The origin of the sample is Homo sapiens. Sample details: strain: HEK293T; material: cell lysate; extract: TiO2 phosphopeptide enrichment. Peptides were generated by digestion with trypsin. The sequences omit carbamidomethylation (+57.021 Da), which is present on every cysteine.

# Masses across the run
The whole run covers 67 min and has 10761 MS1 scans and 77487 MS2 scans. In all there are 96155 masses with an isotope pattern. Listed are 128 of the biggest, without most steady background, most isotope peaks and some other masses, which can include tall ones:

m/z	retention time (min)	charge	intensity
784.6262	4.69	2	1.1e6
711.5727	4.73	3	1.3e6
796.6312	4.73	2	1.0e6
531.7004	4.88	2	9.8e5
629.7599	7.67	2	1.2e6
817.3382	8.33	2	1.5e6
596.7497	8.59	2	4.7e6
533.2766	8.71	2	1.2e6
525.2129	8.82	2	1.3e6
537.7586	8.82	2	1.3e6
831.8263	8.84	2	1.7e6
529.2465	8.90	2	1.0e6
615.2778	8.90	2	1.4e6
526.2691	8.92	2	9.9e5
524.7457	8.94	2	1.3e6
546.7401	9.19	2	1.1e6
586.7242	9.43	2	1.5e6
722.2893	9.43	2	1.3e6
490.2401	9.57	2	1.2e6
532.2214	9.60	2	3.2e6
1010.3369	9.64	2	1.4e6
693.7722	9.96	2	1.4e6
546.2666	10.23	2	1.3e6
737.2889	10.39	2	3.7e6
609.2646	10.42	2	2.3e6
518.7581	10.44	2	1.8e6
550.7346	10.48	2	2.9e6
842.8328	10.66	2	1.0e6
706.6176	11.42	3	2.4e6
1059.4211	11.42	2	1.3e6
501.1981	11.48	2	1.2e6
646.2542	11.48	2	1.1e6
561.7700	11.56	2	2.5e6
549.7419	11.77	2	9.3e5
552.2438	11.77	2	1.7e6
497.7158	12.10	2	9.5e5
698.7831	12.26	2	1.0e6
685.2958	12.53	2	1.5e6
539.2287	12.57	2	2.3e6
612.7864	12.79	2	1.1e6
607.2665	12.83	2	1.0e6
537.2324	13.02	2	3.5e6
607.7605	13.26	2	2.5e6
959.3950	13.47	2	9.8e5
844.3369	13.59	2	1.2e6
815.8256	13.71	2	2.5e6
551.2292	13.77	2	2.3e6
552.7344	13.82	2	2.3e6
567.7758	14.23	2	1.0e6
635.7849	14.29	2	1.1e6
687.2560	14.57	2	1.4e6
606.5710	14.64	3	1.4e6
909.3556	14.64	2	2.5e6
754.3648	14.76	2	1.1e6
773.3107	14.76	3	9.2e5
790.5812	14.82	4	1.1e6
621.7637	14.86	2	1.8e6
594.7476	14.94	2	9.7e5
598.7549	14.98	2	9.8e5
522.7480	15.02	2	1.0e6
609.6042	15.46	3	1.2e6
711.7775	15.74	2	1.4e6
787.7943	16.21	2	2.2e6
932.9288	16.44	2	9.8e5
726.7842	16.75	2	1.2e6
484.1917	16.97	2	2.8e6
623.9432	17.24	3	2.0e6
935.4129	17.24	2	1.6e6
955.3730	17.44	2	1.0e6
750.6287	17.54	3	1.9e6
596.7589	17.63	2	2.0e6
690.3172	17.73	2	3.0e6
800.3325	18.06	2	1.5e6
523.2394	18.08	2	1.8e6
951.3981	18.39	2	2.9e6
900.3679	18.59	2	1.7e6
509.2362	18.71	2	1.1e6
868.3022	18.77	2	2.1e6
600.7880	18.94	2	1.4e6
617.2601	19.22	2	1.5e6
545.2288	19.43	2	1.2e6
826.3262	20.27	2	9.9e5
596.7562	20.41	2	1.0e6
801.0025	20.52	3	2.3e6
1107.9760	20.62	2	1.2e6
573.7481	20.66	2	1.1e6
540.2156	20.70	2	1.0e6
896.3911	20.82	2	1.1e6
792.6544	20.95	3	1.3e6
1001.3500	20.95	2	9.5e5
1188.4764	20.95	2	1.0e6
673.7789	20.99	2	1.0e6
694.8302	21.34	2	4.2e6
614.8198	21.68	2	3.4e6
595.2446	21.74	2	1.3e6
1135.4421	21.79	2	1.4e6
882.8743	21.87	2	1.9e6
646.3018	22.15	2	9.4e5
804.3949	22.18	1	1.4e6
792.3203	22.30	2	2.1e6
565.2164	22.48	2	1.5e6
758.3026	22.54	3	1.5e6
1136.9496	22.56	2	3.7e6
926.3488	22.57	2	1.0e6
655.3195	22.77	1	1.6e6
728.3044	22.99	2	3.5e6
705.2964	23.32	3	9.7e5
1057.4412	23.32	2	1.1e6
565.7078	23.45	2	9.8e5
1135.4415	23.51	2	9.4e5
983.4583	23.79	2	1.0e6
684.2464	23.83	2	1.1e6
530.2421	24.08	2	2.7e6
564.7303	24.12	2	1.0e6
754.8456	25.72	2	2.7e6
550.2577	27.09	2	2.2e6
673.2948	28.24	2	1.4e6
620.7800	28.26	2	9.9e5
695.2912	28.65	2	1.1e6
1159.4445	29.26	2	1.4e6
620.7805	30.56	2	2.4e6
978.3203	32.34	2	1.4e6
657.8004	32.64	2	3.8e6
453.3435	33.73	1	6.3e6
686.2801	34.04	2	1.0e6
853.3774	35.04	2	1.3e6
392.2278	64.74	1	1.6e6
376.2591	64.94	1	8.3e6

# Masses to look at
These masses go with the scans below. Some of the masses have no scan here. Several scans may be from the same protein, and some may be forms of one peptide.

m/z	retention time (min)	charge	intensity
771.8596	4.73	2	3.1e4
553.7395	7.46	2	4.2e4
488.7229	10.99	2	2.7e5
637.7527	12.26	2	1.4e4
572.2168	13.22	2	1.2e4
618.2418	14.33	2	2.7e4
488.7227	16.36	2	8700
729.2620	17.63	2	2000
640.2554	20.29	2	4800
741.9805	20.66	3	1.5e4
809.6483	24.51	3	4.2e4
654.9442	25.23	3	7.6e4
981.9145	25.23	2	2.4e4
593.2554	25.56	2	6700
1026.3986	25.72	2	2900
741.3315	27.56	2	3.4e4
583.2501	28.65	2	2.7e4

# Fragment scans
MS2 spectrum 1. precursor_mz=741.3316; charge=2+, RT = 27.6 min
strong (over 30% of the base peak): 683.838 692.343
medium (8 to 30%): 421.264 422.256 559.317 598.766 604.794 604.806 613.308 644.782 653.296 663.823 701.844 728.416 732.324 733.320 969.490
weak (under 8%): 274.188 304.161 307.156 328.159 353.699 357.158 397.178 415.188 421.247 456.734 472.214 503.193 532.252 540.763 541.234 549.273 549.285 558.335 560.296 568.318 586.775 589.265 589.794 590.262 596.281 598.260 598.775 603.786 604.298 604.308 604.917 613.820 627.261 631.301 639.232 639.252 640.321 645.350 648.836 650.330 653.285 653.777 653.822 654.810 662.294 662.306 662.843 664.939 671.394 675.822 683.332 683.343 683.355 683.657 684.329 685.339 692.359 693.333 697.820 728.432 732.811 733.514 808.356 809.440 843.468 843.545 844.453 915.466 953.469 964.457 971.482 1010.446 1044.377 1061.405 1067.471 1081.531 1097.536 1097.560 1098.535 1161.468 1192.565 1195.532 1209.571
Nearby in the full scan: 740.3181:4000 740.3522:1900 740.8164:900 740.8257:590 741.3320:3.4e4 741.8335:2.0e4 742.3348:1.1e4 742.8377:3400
Fragment assignments: 274.188 y2; 328.159 internal AQQ; 397.178 b4-18; 415.188 b4; 421.264 y3; 456.734 y8-98^2+; 472.214 b5; 541.234 b6-98; 549.273 y10-98^2+; 589.265 y10-18^2+; 598.260 y10^2+; 613.308 y11-98^2+; 648.836 y12-98^2+; 653.285 y11-18^2+; 653.777 y11-17^2+; 662.294 y11^2+; 671.394 y5; 692.343 prec-98^2+; 697.820 y12^2+; 728.416 y6; 732.324 prec-18^2+; 732.811 prec-17^2+; 969.490 y9-98; 1010.446 y8; 1044.377 b10-17; 1061.405 b10; 1067.471 y9; 1097.560 y10-98; 1195.532 y10; 1209.571 b12-98
First choice: SAQQGS(ph)DGLHFVR - confident, 99%

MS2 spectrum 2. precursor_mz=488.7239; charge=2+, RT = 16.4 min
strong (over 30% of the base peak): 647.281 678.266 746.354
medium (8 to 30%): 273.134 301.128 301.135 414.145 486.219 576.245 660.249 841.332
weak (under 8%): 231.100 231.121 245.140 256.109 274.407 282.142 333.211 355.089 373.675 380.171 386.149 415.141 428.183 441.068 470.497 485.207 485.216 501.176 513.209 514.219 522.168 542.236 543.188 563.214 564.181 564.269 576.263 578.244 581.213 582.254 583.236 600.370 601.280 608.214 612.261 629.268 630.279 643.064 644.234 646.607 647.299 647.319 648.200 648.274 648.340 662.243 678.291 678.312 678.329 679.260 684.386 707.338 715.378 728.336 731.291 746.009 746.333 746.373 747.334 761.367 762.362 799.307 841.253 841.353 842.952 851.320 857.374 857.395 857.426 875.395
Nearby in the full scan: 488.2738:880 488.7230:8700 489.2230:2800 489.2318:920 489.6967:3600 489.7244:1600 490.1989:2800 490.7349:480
Fragment assignments: 231.100 b2; 333.211 y3; 373.675 y6^2+; 414.145 internal VAY(ph); 501.176 internal AY(ph)VS; 513.209 internal VAY(ph)V; 543.188 internal EVAY(ph); 576.245 y4; 629.268 y5-18; 644.234 b5; 647.281 y5; 728.336 y6-18; 746.354 y6; 857.374 y7-18; 875.395 y7
First choice: TEVAY(ph)VSK - confident, 99%

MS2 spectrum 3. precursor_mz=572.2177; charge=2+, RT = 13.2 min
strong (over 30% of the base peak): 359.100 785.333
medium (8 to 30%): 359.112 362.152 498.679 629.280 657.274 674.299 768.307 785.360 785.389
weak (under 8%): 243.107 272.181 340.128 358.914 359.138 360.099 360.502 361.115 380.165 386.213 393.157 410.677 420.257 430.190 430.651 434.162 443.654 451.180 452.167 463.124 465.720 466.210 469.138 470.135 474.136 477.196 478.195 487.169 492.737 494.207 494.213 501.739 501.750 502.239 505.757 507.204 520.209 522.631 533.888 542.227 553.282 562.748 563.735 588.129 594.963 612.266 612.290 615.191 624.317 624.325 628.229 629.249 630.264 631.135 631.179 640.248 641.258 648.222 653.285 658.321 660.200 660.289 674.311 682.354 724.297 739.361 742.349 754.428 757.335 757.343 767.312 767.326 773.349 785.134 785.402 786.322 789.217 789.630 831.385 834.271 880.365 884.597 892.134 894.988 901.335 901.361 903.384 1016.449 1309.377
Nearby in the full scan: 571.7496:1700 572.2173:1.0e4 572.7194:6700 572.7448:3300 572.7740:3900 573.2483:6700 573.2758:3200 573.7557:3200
Fragment assignments: 359.100 y2; 362.152 b3-18; 380.165 b3; 470.135 y3-17; 487.169 y3; 494.213 b4; 629.280 a5; 640.248 b5-17; 657.274 b5; 757.335 a6; 767.326 b6-18; 768.307 b6-17; 785.333 b6
First choice: HQNNYQPY(ph) - fairly confident, 95%

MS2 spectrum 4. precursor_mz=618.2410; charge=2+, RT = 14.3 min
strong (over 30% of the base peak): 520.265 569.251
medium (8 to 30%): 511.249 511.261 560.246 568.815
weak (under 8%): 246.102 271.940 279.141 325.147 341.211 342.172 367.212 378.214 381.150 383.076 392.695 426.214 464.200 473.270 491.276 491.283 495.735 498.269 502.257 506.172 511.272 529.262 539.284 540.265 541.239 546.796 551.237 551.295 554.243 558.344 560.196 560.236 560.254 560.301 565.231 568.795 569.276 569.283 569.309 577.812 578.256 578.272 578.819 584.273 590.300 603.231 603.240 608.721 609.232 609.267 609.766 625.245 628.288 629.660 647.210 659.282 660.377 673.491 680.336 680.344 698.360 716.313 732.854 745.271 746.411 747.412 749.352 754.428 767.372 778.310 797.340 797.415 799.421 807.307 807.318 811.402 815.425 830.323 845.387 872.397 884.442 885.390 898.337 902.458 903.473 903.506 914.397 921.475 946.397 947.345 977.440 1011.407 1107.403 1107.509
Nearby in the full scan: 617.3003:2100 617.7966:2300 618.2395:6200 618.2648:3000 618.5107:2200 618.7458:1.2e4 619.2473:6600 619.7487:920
Fragment assignments: 381.150 b4-98; 473.270 y5-98; 560.196 b5-18; 560.301 y6-98; 569.251 prec-98^2+; 609.232 prec-18^2+; 647.210 b6-18; 680.336 b7-98; 746.411 y8-98; 767.372 b8-98; 778.310 b7; 914.397 y9-17
First choice: HS(ph)SSVSLSS(ph)GK - tentative, 60% / HSS(ph)SVSLSS(ph)GK - doubtful, 15% / HS(ph)SSVSLS(ph)SGK - doubtful, 5% / HSSS(ph)VSLSS(ph)GK - doubtful, 5%

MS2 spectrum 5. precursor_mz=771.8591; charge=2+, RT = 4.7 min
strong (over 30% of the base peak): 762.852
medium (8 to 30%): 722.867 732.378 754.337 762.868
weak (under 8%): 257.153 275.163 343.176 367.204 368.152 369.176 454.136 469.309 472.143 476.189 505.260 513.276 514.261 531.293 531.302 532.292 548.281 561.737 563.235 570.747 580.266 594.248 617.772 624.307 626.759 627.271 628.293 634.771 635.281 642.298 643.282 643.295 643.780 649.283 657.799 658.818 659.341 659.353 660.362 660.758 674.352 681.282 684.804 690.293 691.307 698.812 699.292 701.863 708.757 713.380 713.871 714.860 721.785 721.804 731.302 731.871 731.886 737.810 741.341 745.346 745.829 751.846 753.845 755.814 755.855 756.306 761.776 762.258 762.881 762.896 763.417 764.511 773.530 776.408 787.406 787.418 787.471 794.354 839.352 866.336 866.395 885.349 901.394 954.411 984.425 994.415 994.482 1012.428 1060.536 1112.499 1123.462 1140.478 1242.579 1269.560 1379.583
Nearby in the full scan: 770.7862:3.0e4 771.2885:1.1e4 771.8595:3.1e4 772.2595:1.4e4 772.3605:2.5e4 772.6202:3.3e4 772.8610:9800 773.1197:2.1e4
Fragment assignments: 454.136 b3-18; 472.143 b3; 513.276 y4-18; 514.261 y4-17; 531.293 y4; 561.737 b8-18^2+; 570.747 b8^2+; 634.771 b9^2+; 649.283 y9-17^2+; 657.799 y9^2+; 659.353 y5; 690.293 b10-17^2+; 698.812 b10^2+; 722.867 prec-98^2+; 756.306 b5; 762.852 prec-18^2+; 787.406 y6; 984.425 a7; 994.415 b7-18; 1012.428 b7; 1123.462 b8-17; 1140.478 b8; 1379.583 b10-17
First choice: EVY(ph)RQQQQQQK - confident, 99%

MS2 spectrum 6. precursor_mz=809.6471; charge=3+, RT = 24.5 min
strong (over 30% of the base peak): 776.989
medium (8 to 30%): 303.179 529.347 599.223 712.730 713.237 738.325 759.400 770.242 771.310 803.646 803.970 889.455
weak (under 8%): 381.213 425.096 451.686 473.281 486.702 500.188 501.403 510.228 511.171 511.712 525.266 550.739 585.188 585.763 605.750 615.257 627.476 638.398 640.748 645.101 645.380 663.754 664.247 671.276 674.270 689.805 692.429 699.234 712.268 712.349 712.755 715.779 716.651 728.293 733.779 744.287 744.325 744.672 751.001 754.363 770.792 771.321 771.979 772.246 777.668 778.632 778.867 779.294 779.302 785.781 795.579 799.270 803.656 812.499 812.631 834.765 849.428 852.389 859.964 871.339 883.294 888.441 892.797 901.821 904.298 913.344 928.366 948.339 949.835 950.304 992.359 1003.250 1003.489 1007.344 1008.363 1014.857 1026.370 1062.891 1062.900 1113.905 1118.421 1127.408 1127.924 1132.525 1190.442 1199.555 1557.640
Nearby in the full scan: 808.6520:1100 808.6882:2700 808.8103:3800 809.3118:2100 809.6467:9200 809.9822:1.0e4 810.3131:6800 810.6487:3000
Fragment assignments: 303.179 y2; 473.281 b4; 500.188 b8^2+; 529.347 y4; 599.223 b10-98^2+; 663.754 b11-98^2+; 712.730 b11^2+; 713.237 b11^2+ isotope; 759.400 y6; 770.242 b12^2+; 770.792 y12-17^2+; 776.989 prec-98^3+; 779.302 y12^2+; 785.781 b13-98^2+; 803.646 prec-18^3+; 803.970 prec-17^3+; 834.765 b13^2+; 883.294 b14-18^2+; 888.441 y7; 1003.489 y8; 1062.891 b17^2+; 1127.408 y18-17^2+; 1132.525 y9
First choice: RKTSS(ph)DDES(ph)EEDEDDLLQR - tentative, 55% / RKTS(ph)SDDES(ph)EEDEDDLLQR - doubtful, 15% / RKTS(ph)S(ph)DDESEEDEDDLLQR - doubtful, 10% / RKT(ph)SSDDES(ph)EEDEDDLLQR - doubtful, 5%

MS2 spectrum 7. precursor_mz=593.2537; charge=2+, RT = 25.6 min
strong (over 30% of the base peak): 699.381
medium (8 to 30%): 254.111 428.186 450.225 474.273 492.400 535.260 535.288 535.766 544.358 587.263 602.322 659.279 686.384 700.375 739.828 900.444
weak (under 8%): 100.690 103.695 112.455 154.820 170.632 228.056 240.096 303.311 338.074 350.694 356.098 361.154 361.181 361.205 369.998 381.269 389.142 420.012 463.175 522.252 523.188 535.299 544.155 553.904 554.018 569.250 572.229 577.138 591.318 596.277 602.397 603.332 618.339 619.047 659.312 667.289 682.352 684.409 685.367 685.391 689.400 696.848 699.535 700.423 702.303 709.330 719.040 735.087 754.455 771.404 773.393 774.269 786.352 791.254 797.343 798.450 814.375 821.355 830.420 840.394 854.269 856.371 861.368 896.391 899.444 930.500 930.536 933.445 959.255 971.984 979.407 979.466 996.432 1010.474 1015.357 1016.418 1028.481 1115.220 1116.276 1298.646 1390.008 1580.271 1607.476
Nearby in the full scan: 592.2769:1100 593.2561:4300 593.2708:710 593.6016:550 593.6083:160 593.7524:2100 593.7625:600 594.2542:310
Fragment assignments: 338.074 b3-18; 361.181 y3; 389.142 b4-98; 450.225 y8-98^2+; 474.273 y4; 602.322 y5; 682.352 y6-17; 699.381 y6; 830.420 y7; 899.444 y8-98; 979.407 y8-18
First choice: STS(ph)MPQLGER - confident, 98%

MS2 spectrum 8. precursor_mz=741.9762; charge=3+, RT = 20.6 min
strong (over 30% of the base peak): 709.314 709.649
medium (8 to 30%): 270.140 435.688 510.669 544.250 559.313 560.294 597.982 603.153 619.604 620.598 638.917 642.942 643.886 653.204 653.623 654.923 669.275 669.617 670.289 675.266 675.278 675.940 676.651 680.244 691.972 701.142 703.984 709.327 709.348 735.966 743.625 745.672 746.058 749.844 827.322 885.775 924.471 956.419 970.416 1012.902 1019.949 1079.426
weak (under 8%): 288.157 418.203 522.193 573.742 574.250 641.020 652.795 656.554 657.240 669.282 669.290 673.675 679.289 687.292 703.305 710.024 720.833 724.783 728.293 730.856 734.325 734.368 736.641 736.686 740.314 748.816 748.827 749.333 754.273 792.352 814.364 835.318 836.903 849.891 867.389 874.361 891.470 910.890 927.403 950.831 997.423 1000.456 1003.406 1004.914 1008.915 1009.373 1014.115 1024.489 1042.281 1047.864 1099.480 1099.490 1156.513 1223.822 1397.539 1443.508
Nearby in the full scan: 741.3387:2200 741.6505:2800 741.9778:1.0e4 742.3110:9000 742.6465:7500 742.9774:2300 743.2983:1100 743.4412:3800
Fragment assignments: 270.140 b3-18; 288.157 b3; 559.313 y5; 675.266 y19^3+; 687.292 b8-98; 709.314 prec-98^3+; 709.649 prec-98^3+ isotope; 735.966 prec-18^3+; 740.314 y14-17^2+; 748.827 y14^2+; 749.333 y14^2+ isotope; 792.352 y15^2+; 1003.406 y19-18^2+; 1019.949 y20-98^2+
First choice: SLSS(ph)GESGPGS(ph)PTHSHSLSPR - doubtful, 20% / SLSS(ph)GESGPGSPTHS(ph)HSLSPR - doubtful, 15% / S(ph)LSSGESGPGS(ph)PTHSHSLSPR - doubtful, 10% / SLS(ph)SGESGPGS(ph)PTHSHSLSPR - doubtful, 10%

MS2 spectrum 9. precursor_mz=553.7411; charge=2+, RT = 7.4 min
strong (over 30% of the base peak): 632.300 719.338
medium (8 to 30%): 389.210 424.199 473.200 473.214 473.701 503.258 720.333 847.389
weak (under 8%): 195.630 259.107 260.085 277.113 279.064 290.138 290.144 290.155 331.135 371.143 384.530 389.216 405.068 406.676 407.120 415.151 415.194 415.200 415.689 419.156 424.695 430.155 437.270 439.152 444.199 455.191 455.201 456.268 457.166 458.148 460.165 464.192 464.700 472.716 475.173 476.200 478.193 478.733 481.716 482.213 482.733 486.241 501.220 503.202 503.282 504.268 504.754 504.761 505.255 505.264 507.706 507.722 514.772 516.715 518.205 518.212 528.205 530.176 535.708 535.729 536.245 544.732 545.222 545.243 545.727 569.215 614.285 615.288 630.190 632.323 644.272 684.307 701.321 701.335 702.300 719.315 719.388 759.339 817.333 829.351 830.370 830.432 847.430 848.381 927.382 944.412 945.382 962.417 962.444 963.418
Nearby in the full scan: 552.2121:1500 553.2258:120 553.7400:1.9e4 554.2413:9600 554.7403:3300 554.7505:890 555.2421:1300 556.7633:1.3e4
Fragment assignments: no ion series assigned
First choice: none found

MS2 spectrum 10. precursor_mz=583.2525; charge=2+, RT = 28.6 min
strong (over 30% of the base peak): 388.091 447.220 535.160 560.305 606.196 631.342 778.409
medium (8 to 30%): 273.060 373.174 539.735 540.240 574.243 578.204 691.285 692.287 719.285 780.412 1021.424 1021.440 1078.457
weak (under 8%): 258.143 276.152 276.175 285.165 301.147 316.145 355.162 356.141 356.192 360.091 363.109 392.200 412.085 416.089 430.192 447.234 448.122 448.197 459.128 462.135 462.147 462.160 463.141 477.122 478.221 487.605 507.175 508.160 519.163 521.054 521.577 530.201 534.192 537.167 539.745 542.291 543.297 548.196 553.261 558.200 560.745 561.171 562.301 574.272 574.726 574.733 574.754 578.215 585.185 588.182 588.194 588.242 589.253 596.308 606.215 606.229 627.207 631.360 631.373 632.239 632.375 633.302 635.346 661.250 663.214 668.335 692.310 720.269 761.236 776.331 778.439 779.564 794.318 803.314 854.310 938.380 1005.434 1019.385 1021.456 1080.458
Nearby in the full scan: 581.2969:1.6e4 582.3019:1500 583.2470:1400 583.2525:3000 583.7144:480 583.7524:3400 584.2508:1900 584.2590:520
Fragment assignments: 258.143 y2-18; 276.152 y2; 356.192 internal ALGN; 373.174 y3-17; 388.091 b3; 430.192 y4-17; 447.220 y4; 519.163 internal GY(ph)FA; 535.160 b4; 539.735 y9^2+; 542.291 y5-18; 560.305 y5; 574.243 prec-18^2+; 574.733 prec-17^2+; 578.204 a5; 588.182 b5-18; 606.196 b5; 631.342 y6; 691.285 a6; 719.285 b6; 778.409 y7; 1019.385 b9; 1021.440 y8; 1078.457 y9
First choice: SGY(ph)FALGNEK - confident, 99%

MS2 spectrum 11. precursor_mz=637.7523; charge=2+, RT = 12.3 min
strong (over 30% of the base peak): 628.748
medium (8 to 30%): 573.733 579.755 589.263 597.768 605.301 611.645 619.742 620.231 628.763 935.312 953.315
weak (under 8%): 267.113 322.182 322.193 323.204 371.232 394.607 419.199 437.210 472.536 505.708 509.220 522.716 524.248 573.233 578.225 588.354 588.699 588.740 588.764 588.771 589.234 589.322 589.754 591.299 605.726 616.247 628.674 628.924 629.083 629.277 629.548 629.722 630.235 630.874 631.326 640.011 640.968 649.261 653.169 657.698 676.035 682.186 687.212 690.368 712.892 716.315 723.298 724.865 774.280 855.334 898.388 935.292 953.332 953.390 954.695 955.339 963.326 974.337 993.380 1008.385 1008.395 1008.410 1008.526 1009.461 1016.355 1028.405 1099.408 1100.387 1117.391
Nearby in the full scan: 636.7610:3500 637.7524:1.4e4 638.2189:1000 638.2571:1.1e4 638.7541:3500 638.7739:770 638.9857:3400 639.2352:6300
Fragment assignments: 267.113 b2; 322.182 y2; 419.199 y3-18; 437.210 y3; 573.233 y8^2+; 573.733 y8^2+ isotope; 588.764 prec-98^2+; 628.748 prec-18^2+; 682.186 b5; 935.312 b7-18; 953.315 b7; 1008.395 y7; 1100.387 b8
First choice: EHGY(ph)DRDFR - confident, 99%

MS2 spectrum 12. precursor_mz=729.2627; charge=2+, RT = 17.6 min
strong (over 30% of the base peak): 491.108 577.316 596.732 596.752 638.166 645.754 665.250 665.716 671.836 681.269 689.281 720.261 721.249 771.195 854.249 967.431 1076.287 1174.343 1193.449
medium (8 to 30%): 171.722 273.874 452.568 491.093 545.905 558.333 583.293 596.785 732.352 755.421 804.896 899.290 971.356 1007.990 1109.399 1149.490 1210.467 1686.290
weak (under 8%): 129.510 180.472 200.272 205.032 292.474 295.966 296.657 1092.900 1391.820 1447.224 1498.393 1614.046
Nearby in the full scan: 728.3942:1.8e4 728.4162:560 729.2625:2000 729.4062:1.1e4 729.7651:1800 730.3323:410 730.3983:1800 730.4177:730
Fragment assignments: 491.093 b3; 577.316 y5; 638.166 b4; 720.261 prec-18^2+; 967.431 y7; 1174.343 b8; 1210.467 y8
First choice: SCY(ph)FY(ph)HGVHK - fairly confident, 90% / S(ph)CYFY(ph)HGVHK - doubtful, 5%

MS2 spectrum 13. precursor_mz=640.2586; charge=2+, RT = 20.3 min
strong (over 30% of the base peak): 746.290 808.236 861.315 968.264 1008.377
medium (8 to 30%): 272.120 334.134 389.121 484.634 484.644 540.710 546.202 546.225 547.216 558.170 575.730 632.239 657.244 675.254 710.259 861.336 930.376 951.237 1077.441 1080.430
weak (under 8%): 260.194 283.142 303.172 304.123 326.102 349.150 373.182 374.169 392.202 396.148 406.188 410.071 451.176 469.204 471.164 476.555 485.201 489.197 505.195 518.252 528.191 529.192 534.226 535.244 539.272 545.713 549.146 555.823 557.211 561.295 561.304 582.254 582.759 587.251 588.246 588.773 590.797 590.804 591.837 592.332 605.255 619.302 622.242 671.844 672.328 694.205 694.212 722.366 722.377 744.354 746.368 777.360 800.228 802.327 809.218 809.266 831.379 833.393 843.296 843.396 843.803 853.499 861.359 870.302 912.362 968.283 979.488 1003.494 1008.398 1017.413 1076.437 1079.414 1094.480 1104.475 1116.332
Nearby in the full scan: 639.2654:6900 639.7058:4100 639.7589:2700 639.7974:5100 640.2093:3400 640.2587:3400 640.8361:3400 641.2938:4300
Fragment assignments: 272.120 b3; 303.172 y2; 528.191 y3-18; 534.226 b5; 546.202 y3; 575.730 y9^2+; 587.251 b6-18; 605.255 b6; 657.244 y4-18; 675.254 y4; 746.290 y5; 843.296 y6-18; 861.315 y6; 1008.377 y7; 1079.414 y8
First choice: EAAFDAEY(ph)QR - fairly confident, 90%

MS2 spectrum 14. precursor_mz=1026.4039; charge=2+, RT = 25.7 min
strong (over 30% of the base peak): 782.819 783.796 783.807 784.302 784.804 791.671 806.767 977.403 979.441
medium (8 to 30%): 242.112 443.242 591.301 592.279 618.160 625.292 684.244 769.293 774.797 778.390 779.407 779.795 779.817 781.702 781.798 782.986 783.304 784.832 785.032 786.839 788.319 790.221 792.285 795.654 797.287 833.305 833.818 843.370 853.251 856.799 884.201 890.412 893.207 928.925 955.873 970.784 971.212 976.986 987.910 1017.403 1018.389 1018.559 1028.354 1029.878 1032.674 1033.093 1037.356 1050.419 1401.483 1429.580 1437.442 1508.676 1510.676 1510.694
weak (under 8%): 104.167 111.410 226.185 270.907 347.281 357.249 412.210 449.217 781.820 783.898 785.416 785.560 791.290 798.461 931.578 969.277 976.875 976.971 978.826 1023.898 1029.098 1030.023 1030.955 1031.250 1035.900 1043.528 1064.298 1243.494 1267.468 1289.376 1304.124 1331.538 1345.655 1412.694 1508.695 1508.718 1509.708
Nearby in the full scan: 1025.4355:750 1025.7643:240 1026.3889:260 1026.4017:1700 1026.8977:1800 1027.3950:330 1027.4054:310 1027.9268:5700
Fragment assignments: 357.249 y3; 625.292 b6; 778.390 y6; 792.285 b7; 833.305 y13^2+; 890.412 y7-17; 976.875 y16^2+; 977.403 prec-98^2+; 1017.403 prec-18^2+; 1243.494 y10-17; 1437.442 b12
First choice: VASETHS(ph)EGS(ph)EYEELPK - leaning, 65% / VASETHS(ph)EGSEY(ph)EELPK - doubtful, 20%

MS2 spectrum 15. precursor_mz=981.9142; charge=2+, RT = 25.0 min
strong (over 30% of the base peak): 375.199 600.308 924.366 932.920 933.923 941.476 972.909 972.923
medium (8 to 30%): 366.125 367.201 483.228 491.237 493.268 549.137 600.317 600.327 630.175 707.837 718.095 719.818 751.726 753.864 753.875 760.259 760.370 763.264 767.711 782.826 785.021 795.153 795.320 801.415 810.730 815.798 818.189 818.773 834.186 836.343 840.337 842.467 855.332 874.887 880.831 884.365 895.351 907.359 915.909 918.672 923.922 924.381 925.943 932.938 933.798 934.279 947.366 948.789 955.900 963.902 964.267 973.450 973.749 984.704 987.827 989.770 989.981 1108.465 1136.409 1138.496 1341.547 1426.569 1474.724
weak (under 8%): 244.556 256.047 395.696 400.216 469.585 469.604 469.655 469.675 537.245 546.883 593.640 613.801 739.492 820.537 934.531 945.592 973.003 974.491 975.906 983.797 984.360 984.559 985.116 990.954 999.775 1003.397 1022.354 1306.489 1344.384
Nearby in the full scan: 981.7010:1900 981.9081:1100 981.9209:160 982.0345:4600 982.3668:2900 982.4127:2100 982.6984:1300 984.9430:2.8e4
Fragment assignments: 375.199 y3; 537.245 b6; 600.308 y5; 855.332 b9; 924.366 b10-98; 932.920 prec-98^2+; 941.476 y8; 972.909 prec-18^2+; 1022.354 b10; 1108.465 y9; 1426.569 y12
First choice: EVGGGHGCTS(ph)PPFPQEAR - fairly confident, 90%

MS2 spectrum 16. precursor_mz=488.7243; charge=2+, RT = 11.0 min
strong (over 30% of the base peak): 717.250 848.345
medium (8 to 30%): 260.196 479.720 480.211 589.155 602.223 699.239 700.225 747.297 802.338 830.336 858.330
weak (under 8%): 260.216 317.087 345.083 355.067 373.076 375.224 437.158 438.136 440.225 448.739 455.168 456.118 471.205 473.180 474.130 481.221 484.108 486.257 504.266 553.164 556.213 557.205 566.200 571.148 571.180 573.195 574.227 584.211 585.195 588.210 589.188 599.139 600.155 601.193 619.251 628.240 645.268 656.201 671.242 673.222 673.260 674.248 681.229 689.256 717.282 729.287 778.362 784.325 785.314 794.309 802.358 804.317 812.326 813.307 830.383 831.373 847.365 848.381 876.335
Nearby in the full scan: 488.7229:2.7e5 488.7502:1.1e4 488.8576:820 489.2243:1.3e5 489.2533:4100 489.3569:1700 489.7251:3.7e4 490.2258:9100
Fragment assignments: 260.196 y2; 345.083 internal TY(ph); 375.224 y3; 455.168 b3-18; 456.118 internal TY(ph)E-18; 473.180 b3; 474.130 internal TY(ph)E; 479.720 prec-18^2+; 480.211 prec-17^2+; 486.257 y4-18; 504.266 y4; 574.227 a4; 584.211 b4-18; 585.195 b4-17; 589.155 internal TY(ph)ED; 601.193 internal Y(ph)EDL; 602.223 b4; 689.256 a5; 699.239 b5-18; 700.225 b5-17; 717.250 b5; 729.287 y5-18; 747.297 y5; 802.338 a6; 812.326 b6-18; 813.307 b6-17; 830.336 b6; 848.345 y6
First choice: KTY(ph)EDLK - fairly confident, 95% / KTY(ph)EDIK - doubtful, 5%

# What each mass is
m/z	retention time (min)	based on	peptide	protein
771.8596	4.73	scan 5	EVY(ph)RQQQQQQK	HNRNPDL
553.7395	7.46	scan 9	unlabelled	-
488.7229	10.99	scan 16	KTY(ph)EDLK	SF3A3 (or a close relative)
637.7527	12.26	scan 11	EHGY(ph)DRDFR	YLPM1
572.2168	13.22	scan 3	HQNNYQPY(ph)	HNRNPDL
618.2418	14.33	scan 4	HS(ph)SSVSLSS(ph)GK (site uncertain)	SLAIN1
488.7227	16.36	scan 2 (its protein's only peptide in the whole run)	TEVAY(ph)VSK	CLP1 (rests on one peptide)
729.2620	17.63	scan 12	SCY(ph)FY(ph)HGVHK (site uncertain)	BRIP1
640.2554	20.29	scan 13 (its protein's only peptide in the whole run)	EAAFDAEY(ph)QR	EID2 (rests on one peptide)
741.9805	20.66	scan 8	SLSS(ph)GESGPGS(ph)PTHSHSLSPR (only a guess)	MAST2, if the peptide is right
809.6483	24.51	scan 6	RKTSS(ph)DDES(ph)EEDEDDLLQR (site uncertain)	UTP18
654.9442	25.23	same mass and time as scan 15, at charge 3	EVGGGHGCTS(ph)PPFPQEAR	LIN28B
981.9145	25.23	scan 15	EVGGGHGCTS(ph)PPFPQEAR	LIN28B
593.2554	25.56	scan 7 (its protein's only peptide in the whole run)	STS(ph)MPQLGER	PCTP (rests on one peptide)
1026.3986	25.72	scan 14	VASETHS(ph)EGS(ph)EYEELPK (site uncertain)	PRRC2B
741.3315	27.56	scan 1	SAQQGS(ph)DGLHFVR	WDR62
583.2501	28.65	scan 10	SGY(ph)FALGNEK	UTP18

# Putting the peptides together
- Scans 3 and 5: 2 peptides of Heterogeneous nuclear ribonucleoprotein D-like (HNRNPDL, O14979). These scans cover residues 312-322 and 413-420 of its 420 residues.
- Scans 6 and 10: 2 peptides of U3 small nucleolar RNA-associated protein 18 homolog (UTP18, Q9Y5J1). These scans cover residues 202-220 and 533-542 of its 556 residues.